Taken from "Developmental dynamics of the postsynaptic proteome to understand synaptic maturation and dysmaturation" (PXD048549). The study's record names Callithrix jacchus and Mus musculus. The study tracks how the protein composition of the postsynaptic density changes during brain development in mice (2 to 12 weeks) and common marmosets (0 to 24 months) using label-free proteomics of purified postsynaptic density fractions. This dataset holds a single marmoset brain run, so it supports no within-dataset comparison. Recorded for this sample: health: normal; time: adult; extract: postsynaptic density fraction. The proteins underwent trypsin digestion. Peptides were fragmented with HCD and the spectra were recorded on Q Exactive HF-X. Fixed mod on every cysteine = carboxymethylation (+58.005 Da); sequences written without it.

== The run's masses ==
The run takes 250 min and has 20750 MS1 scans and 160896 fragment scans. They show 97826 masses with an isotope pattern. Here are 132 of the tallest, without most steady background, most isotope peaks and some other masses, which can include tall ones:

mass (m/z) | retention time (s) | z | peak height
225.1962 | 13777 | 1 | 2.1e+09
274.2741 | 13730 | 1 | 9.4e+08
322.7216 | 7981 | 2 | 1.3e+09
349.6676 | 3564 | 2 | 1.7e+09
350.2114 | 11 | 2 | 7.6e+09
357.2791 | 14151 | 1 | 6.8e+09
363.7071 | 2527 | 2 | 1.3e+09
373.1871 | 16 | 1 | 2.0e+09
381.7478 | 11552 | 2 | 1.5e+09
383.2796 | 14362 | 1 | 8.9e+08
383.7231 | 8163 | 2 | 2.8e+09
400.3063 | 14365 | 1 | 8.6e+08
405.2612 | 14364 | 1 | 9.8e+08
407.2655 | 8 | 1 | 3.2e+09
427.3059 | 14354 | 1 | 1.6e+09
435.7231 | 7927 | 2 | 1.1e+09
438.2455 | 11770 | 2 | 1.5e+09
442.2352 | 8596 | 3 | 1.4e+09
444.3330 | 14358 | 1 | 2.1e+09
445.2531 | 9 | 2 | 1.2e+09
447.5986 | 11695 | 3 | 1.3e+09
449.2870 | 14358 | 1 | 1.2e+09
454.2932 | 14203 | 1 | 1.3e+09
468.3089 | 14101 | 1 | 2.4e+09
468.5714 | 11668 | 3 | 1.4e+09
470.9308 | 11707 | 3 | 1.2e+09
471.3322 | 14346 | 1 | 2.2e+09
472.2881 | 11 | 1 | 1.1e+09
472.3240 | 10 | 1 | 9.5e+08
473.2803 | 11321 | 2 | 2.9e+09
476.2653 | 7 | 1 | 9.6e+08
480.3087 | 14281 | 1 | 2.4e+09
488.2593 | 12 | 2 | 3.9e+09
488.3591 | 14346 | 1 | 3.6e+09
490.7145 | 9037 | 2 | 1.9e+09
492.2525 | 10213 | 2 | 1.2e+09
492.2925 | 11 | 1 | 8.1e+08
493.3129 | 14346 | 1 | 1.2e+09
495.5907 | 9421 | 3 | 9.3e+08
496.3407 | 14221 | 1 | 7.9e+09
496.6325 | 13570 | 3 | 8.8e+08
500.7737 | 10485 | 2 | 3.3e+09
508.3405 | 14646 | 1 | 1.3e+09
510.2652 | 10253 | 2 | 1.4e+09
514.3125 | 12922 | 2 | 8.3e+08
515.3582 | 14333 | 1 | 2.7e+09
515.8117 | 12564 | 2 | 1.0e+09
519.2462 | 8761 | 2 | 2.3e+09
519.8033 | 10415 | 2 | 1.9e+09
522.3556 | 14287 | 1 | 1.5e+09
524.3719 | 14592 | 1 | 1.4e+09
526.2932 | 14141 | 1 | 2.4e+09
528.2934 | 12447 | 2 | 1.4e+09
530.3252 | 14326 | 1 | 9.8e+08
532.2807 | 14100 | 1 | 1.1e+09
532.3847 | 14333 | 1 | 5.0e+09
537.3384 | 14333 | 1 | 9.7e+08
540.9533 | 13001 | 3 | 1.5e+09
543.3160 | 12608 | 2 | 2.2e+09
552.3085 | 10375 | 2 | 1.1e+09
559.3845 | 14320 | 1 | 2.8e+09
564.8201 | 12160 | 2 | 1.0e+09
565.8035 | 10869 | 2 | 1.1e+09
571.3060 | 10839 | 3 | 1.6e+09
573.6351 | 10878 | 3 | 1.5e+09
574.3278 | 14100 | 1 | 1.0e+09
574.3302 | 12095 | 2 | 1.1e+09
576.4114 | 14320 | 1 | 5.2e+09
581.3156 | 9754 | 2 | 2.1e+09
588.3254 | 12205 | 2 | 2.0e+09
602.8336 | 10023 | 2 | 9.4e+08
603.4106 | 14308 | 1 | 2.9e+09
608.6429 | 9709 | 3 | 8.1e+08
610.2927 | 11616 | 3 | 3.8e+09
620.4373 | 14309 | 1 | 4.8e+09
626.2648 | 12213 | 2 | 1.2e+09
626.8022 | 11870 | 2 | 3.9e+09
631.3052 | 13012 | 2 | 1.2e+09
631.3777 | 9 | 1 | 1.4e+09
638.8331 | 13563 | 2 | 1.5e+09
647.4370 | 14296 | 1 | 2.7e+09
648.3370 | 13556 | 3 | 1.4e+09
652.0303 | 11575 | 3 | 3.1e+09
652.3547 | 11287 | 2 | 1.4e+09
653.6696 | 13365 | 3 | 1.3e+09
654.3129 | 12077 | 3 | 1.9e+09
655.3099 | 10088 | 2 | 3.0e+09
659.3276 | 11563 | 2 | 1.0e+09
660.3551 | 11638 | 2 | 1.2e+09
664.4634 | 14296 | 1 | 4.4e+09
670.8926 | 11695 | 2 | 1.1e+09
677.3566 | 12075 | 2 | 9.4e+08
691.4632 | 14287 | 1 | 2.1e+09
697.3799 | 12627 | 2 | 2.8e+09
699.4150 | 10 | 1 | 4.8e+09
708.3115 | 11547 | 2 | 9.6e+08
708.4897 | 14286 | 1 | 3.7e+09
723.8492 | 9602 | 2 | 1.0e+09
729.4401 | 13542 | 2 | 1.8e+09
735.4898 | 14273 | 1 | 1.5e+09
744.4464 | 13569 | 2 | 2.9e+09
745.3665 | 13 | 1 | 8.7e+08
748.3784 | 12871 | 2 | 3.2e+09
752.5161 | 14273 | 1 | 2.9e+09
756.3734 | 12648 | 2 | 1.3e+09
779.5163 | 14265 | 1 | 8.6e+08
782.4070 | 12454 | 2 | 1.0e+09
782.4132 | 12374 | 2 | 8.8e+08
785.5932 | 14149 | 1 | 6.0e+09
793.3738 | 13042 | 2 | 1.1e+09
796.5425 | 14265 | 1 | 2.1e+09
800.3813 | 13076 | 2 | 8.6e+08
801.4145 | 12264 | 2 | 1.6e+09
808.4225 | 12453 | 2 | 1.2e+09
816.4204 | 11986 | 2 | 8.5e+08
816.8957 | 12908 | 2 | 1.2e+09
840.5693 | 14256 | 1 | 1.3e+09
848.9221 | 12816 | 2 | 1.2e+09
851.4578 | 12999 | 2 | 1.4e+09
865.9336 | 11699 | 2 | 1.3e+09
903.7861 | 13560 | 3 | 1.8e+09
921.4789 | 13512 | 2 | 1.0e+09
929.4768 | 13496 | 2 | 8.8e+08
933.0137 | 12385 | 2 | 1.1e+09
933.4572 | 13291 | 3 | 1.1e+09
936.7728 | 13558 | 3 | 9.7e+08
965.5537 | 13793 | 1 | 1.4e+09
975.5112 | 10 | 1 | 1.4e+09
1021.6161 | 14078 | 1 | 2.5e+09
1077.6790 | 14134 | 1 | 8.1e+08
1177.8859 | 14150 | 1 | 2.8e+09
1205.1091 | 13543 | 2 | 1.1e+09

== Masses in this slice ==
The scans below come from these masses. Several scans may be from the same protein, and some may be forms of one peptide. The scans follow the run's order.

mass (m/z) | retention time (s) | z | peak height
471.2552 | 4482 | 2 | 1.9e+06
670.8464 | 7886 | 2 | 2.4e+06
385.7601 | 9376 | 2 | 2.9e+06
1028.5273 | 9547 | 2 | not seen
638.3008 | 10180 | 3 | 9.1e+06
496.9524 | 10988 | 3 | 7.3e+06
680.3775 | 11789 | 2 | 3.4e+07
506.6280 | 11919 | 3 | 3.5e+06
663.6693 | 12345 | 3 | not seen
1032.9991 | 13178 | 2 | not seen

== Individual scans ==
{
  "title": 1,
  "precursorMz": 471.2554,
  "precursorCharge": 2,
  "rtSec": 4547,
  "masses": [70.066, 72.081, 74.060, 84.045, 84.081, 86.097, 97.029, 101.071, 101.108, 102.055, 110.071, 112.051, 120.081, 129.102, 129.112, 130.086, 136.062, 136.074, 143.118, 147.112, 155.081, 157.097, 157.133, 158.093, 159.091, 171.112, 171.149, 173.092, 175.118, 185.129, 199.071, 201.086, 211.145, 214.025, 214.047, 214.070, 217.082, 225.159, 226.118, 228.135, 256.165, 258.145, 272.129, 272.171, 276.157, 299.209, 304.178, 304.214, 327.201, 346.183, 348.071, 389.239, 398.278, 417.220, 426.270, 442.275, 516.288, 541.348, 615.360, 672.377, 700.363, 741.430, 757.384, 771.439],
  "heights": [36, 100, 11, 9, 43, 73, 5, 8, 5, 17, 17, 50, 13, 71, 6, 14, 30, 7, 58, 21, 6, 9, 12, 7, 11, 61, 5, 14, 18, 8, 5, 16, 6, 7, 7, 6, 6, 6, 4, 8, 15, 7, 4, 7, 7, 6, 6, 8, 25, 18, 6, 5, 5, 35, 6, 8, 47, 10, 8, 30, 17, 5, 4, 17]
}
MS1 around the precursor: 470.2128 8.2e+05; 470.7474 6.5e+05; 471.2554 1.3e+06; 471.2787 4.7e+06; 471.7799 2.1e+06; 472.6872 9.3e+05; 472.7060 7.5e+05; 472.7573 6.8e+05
Top candidate: AEAEVAVPR (confidence 0.99)
From: NCK interacting protein with SH3 domain (NCKIPSD, F6TW31)
Matched peaks: 70.066 [Imm-P] | 72.081 [Imm-V] | 84.045 [Imm-E-H2O] | 102.055 [Imm-E] | 129.112 [Imm-R] | 158.093 [y1-NH3] | 173.092 [a2] | 175.118 [y1] | 201.086 [b2] | 272.129 [b3] | 272.171 [y2] | 442.275 [y4] | 541.348 [y5] | 741.430 [y7]
Further peaks fit a co-eluting peptide: AVVGVVAGGGR, 2+, precursor 471.28. Ions: 171.112 [b2] | 327.201 [b4] | 346.183 [y4] | 417.220 [y5] | 426.270 [b5] | 516.288 [y6] | 615.360 [y7] | 672.377 [y8]

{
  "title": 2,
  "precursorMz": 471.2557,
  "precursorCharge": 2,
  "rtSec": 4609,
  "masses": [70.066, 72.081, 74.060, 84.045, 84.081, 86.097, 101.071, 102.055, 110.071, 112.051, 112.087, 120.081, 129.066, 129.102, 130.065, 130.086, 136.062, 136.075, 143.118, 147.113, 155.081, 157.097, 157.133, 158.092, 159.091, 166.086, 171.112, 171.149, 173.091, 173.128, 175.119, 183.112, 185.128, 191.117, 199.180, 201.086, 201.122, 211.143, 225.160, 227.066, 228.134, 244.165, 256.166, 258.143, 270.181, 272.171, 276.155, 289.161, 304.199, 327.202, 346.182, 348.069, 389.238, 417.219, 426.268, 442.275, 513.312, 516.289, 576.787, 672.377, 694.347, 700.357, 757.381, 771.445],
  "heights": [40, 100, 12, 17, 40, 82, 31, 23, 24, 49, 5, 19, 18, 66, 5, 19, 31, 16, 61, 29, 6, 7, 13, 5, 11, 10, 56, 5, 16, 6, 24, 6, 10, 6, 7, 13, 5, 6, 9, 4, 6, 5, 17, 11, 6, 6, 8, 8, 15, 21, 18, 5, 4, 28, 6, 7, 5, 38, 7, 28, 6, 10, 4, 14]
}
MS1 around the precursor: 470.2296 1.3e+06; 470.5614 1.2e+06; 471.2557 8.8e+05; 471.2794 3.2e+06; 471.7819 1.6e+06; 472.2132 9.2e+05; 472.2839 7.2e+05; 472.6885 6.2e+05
The same precursor as scan 1. The peaks in common include that scan's b2, y1, y2 and y4.
Top candidate: AEAEVAVPR (confidence 0.95)
From: NCK interacting protein with SH3 domain (NCKIPSD, F6TW31)
Matched peaks: 70.066 [Imm-P] | 72.081 [Imm-V] | 84.045 [Imm-E-H2O] | 102.055 [Imm-E] | 112.087 [Imm-R-NH3] | 158.092 [y1-NH3] | 173.091 [a2] | 175.119 [y1] | 201.086 [b2] | 272.171 [y2] | 442.275 [y4]
Further peaks fit a co-eluting peptide: AVVGVVAGGGR, 2+, precursor 471.28. Ions: 171.112 [b2] | 270.181 [b3] | 289.161 [y3] | 327.202 [b4] | 346.182 [y4] | 417.219 [y5] | 426.268 [b5] | 516.289 [y6] | 672.377 [y8] | 771.445 [y9]

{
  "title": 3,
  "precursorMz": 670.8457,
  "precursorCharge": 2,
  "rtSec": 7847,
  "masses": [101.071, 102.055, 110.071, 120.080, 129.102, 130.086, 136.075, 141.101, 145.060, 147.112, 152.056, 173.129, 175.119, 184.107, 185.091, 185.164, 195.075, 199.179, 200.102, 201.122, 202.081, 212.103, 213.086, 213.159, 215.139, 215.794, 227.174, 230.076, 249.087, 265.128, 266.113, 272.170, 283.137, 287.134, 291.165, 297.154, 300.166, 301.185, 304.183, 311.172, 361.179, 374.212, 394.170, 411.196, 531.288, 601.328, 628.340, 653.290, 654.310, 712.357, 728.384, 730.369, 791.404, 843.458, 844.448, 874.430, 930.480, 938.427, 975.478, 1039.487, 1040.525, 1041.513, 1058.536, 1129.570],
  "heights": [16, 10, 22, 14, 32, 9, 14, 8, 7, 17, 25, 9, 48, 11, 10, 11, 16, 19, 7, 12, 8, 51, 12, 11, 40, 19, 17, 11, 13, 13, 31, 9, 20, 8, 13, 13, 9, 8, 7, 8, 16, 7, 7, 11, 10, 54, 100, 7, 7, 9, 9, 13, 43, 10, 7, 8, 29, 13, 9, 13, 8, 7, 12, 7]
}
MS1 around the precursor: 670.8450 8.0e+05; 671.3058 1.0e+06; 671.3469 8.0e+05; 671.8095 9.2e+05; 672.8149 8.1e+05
Top candidate: NPAQSLEPNVGSK (confidence 0.99)
From: Family with sequence similarity 171 member B (FAM171B, A0A8I3ZZ76)
Matched peaks: 101.071 [Imm-Q] | 102.055 [Imm-E] | 129.102 [y1-H2O] | 130.086 [y1-NH3] | 147.112 [y1] | 184.107 [a2] | 195.075 [b2-NH3] | 212.103 [b2] | 265.128 [b3-H2O] | 266.113 [b3-NH3] | 283.137 [b3] | 287.134 [int(AQS)] | 291.165 [y3] | 297.154 [int(PAQ)] | 311.172 [int(PNV)] | 394.170 [b4-NH3] | 411.196 [b4] | 601.328 [y6] | 712.357 [y7-H2O] | 730.369 [y7] | 843.458 [y8] | 930.480 [y9] | 1040.525 [y10-H2O] | 1041.513 [y10-NH3] | 1058.536 [y10] | 1129.570 [y11]

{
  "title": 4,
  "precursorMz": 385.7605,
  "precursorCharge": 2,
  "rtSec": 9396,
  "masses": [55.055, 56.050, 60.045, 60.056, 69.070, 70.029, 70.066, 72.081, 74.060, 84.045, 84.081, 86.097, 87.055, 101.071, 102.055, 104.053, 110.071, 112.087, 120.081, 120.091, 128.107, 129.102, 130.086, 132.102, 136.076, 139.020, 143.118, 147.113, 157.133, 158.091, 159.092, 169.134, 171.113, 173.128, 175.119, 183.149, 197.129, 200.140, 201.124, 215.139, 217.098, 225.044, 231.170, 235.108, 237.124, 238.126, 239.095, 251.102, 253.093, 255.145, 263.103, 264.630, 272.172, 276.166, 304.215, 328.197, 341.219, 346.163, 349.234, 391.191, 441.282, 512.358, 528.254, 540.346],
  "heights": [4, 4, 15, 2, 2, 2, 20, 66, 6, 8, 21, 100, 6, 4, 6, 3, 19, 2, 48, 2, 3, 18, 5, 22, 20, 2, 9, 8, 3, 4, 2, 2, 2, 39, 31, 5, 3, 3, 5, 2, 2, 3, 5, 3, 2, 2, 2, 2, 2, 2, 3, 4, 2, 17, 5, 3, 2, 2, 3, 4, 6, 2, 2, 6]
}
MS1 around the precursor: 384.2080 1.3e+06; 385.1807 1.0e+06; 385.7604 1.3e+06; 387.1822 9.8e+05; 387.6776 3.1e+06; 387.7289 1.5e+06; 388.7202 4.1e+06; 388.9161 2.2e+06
Top candidate: KAQLVVI (confidence 0.30)
From: 60S ribosomal protein L7a (A0A8I3WMJ4), if the peptide is right
Matched peaks: 72.081 [Imm-V] | 84.045 [Imm-Q-NH3] | 84.081 [Imm-K-NH3] | 86.097 [Imm-L/I] | 101.071 [Imm-Q] | 132.102 [y1] | 200.140 [b2] | 231.170 [y2] | 328.197 [b3] | 341.219 [int(QLV)] | 441.282 [b4] | 512.358 [a5] | 540.346 [b5]

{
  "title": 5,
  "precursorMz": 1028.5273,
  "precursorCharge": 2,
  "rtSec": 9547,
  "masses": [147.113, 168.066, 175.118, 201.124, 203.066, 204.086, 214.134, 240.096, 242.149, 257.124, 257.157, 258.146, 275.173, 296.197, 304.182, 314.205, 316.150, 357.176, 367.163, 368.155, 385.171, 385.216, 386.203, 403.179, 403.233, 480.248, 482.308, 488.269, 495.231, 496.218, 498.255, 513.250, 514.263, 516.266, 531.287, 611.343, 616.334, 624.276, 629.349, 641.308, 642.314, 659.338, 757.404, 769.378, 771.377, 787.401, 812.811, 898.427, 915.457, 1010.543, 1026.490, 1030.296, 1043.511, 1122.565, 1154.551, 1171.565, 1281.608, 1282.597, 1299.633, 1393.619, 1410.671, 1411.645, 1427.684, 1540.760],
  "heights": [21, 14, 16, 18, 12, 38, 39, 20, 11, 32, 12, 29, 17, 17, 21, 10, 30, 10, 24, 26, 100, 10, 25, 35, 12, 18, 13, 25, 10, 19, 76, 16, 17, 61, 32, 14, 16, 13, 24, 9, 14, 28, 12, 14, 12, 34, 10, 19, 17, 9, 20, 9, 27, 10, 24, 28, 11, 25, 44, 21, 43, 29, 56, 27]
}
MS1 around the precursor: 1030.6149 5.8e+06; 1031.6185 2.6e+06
Top candidate: SDLSLIQQQQQQQQQQK (confidence 0.99)
From: Family with sequence similarity 171 member B (FAM171B, A0A8I3ZZ76)
Matched peaks: 147.113 [y1] | 201.124 [int(LS)] | 203.066 [b2] | 242.149 [int(IQ)] | 257.124 [int(QQ)] | 257.157 [y2-H2O] | 258.146 [y2-NH3] | 275.173 [y2] | 296.197 [int(LSL-H2O)] | 314.205 [int(LSL)] | 316.150 [b3] | 385.171 [b4-H2O] | 385.216 [y3-H2O] | 386.203 [y3-NH3] | 403.179 [b4] | 403.233 [y3] | 488.269 [a5] | 498.255 [b5-H2O] | 514.263 [y4-NH3] | 516.266 [b5] | 531.287 [y4] | 611.343 [b6-H2O] | 629.349 [b6] | 642.314 [y5-NH3] | 659.338 [y5] | 757.404 [b7] | 787.401 [y6] | 898.427 [y7-NH3] | 915.457 [y7] | 1026.490 [y8-NH3] | 1043.511 [y8] | 1154.551 [y9-NH3] | 1171.565 [y9] | 1282.597 [y10-NH3] | 1299.633 [y10] | 1410.671 [y11-NH3] | 1427.684 [y11] | 1540.760 [y12]

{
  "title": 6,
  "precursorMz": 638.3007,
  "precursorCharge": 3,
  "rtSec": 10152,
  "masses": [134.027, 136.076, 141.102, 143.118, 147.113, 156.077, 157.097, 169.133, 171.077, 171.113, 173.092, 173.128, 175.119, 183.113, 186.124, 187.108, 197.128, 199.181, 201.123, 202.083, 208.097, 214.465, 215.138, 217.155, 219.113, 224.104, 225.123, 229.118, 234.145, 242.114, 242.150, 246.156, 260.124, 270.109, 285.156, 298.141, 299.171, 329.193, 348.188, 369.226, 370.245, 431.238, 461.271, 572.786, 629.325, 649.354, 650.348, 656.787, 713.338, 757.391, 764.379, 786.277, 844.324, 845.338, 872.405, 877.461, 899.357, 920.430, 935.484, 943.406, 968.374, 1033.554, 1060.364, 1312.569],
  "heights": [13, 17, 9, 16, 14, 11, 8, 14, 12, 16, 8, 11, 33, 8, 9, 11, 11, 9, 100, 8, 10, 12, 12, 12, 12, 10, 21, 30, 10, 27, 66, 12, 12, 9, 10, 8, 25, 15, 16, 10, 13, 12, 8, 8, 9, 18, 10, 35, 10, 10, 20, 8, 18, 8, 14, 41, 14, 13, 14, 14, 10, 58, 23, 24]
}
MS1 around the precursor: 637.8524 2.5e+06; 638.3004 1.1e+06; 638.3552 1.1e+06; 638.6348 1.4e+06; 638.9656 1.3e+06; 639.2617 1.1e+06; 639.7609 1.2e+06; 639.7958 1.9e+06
Top candidate: DLSTALPSGQVCHDQQR (confidence 0.90)
From: NCK interacting protein with SH3 domain (NCKIPSD, F6TW31)
Matched peaks: 175.119 [y1] | 201.123 [a2] | 224.104 [int(PSG-H2O)] | 229.118 [b2] | 242.114 [int(PSG)] | 260.124 [int(STA)] | 285.156 [int(GQV)] | 298.141 [b3-H2O] | 431.238 [y3] | 656.787 [y11 2+] | 943.406 [y7] | 1312.569 [y11]

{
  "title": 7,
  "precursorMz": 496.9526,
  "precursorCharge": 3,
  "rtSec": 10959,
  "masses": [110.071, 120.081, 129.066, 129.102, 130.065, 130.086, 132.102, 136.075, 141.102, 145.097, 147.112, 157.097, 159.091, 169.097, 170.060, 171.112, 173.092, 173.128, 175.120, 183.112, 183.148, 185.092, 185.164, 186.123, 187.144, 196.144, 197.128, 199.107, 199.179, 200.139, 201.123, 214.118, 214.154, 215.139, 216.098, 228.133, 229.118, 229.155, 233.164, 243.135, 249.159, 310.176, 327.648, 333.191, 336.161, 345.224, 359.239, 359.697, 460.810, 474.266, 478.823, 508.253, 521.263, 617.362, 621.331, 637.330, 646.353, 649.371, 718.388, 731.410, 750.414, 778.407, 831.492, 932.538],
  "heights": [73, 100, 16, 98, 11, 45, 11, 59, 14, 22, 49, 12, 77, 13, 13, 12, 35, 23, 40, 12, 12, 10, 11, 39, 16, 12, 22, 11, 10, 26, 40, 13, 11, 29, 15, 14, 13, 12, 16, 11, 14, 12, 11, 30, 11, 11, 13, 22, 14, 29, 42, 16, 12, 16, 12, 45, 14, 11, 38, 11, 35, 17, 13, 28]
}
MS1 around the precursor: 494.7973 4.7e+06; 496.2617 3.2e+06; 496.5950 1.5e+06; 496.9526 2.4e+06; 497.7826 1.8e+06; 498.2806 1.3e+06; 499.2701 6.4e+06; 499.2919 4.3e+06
Top candidate: AGVNTITTLVENKK with an M+1 precursor (confidence 0.90)
From: 60S ribosomal protein L7a (A0A8I3WMJ4)
Matched peaks: 129.066 [b2] | 129.102 [y1-H2O] | 130.086 [y1-NH3] | 147.112 [y1] | 200.139 [a3] | 228.133 [b3] | 617.362 [y5] | 831.492 [y7] | 932.538 [y8]

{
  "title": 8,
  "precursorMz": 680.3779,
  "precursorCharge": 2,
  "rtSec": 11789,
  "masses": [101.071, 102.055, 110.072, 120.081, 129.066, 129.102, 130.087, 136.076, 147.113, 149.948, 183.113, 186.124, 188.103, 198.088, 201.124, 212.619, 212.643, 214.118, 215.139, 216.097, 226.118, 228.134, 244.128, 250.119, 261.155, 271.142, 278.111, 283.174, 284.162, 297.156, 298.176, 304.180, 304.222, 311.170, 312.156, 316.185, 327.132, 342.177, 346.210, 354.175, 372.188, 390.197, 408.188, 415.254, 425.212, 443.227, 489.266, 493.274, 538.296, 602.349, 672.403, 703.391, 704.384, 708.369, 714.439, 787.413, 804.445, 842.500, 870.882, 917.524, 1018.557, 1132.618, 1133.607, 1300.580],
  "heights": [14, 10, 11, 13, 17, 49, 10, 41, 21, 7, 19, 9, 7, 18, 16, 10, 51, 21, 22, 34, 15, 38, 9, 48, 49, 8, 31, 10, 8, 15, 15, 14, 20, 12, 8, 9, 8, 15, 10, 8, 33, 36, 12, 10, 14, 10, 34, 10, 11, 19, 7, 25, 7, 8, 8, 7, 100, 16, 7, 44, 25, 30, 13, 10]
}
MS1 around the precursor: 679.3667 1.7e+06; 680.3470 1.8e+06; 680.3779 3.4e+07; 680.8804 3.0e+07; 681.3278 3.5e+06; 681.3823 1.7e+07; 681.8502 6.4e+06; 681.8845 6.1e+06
Top candidate: AGVNTITTLVENK (confidence 0.99)
From: 60S ribosomal protein L7a (A0A8I3WMJ4)
Matched peaks: 101.071 [a2] | 102.055 [Imm-E] | 129.066 [b2] | 129.102 [y1-H2O] | 130.087 [y1-NH3] | 147.113 [y1] | 186.124 [int(VN-CO)] | 188.103 [int(NT-CO)] | 198.088 [int(NT-H2O)] | 214.118 [int(VN)] | 215.139 [int(TI)] | 216.097 [int(NT)] | 228.134 [b3] | 244.128 [y2-NH3] | 261.155 [y2] | 271.142 [int(GVN)] | 298.176 [int(TIT-H2O)] | 316.185 [int(TIT)] | 342.177 [b4] | 372.188 [y3-H2O] | 390.197 [y3] | 415.254 [int(TTLV)] | 425.212 [b5-H2O] | 443.227 [b5] | 489.266 [y4] | 538.296 [b6-H2O] | 602.349 [y5] | 703.391 [y6] | 787.413 [y7-NH3] | 804.445 [y7] | 917.524 [y8] | 1132.618 [y10]

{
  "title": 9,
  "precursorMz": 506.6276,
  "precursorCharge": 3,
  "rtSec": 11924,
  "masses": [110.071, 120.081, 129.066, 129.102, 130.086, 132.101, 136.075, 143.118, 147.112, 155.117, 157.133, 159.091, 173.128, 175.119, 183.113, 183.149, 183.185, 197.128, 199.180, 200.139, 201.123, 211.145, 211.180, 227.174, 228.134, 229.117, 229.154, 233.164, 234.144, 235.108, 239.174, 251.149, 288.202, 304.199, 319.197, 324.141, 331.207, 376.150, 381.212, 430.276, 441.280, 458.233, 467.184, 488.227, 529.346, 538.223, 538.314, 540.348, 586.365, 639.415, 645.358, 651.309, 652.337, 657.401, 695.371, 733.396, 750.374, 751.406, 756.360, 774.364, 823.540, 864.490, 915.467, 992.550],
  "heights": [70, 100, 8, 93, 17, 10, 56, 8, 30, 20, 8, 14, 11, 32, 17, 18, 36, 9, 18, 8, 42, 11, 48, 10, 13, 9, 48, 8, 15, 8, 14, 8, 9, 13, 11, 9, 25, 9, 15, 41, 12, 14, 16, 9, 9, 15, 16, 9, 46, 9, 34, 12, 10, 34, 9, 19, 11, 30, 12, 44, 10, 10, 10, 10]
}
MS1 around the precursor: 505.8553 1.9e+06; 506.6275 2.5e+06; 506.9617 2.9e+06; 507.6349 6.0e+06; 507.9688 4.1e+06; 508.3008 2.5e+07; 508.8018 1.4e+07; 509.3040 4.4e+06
Top candidate: KAQLVVIAHDVDPI (confidence 0.99)
From: 60S ribosomal protein L7a (A0A8I3WMJ4)
Matched peaks: 110.071 [Imm-H] | 132.101 [y1] | 183.113 [b2-NH3] | 200.139 [b2] | 211.145 [y2-H2O] | 229.154 [y2] | 441.280 [b4] | 538.314 [b10 2+] | 540.348 [b5] | 639.415 [b6] | 645.358 [b12 2+] | 823.540 [b8]

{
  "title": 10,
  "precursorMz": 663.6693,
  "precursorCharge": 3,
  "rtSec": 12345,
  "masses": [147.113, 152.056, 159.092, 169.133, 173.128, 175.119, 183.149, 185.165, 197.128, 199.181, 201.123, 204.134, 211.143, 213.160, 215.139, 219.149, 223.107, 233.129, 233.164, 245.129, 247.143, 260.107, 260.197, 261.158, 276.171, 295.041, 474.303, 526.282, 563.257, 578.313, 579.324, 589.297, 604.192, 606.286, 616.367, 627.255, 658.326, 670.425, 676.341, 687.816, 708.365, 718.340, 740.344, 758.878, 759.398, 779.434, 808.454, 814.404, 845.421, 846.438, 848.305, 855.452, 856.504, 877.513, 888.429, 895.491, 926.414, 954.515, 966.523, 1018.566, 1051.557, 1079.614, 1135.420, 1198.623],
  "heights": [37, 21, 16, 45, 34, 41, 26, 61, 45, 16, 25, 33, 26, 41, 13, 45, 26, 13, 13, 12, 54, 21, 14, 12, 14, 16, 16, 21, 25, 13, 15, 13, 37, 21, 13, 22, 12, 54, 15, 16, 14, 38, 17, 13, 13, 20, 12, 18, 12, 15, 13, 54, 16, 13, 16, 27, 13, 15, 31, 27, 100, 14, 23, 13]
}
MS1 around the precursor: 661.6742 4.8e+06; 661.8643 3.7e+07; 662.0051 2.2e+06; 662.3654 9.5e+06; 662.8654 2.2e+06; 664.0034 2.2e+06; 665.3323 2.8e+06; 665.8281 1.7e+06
Top candidate: VLMQLCSHYGQPVLSVR with an M+1 precursor (confidence 0.60); alternatively VLMQ(deam)LCSHYGQPVLSVR (confidence 0.30)
The extra dalton could be deamidation or an isotope peak.
From: DENN domain containing 4B (DENND4B, F7H5U8)
Matched peaks for the first candidate: 175.119 [y1] | 185.165 [a2] | 213.160 [b2] | 474.303 [y4] | 578.313 [y10 2+] | 670.425 [y6] | 758.878 [y13 2+] | 814.404 [b14 2+] | 888.429 [y15 2+] | 1018.566 [y9]

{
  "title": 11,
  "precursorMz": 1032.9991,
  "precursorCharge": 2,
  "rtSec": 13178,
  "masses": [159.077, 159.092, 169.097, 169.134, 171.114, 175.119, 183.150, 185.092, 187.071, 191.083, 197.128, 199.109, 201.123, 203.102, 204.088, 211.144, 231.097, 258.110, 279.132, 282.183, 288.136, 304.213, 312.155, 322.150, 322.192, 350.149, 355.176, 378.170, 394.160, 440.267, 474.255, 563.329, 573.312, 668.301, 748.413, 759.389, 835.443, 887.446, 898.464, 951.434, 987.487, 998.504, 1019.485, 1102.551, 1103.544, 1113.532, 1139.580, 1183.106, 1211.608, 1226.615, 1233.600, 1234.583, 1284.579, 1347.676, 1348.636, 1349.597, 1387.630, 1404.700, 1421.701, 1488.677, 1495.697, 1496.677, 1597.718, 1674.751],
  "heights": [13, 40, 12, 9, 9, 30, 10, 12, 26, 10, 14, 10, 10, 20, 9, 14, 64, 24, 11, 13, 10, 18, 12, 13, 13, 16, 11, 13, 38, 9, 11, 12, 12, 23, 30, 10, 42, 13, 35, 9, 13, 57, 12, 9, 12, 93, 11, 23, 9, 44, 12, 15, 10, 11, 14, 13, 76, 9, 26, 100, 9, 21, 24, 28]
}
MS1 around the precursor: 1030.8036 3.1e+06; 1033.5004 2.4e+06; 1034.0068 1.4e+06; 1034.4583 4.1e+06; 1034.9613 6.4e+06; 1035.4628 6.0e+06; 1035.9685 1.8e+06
Top candidate: IPAWTFDMN(deam)TGAWVNQGR (confidence 0.80)
From: Family with sequence similarity 171 member B (FAM171B, A0A8I3ZZ76), if the peptide is right
Matched peaks: 159.092 [Imm-W] | 175.119 [y1] | 183.150 [a2] | 211.144 [b2] | 282.183 [b3] | 573.312 [y5] | 759.389 [y6] | 887.446 [y8] | 1103.544 [y10] | 1234.583 [y11] | 1349.597 [y12] | 1496.677 [y13] | 1597.718 [y14]

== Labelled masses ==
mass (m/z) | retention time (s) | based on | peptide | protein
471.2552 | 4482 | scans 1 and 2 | AEAEVAVPR | NCKIPSD
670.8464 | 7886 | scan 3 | NPAQSLEPNVGSK | FAM171B
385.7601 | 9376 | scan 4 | KAQLVVI (only a guess) | 60S ribosomal protein L7a (A0A8I3WMJ4), if the peptide is right
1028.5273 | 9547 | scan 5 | SDLSLIQQQQQQQQQQK | FAM171B
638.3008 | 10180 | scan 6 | DLSTALPSGQVCHDQQR | NCKIPSD
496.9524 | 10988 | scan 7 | AGVNTITTLVENKK with an M+1 precursor | 60S ribosomal protein L7a (A0A8I3WMJ4)
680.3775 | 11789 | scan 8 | AGVNTITTLVENK | 60S ribosomal protein L7a (A0A8I3WMJ4)
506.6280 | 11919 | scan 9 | KAQLVVIAHDVDPI | 60S ribosomal protein L7a (A0A8I3WMJ4)
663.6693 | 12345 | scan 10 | VLMQLCSHYGQPVLSVR with an M+1 precursor (uncertain) | DENND4B
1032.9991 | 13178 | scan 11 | IPAWTFDMN(deam)TGAWVNQGR (uncertain) | FAM171B, if the peptide is right

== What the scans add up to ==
- Scans 1, 2 and 6: 2 peptides of NCK interacting protein with SH3 domain (NCKIPSD, F6TW31). These scans cover residues 301-309 and 364-380 of its 721 residues.
- Scans 3 and 5: 2 peptides of Family with sequence similarity 171 member B (FAM171B, A0A8I3ZZ76). These scans cover residues 37-53 and 503-515 of its 849 residues. Scan 11 may belong here too.
- Scans 7, 8 and 9: 3 peptides of 60S ribosomal protein L7a (A0A8I3WMJ4). These scans cover residues 138-164 of its 241 residues. Scan 4 may belong here too.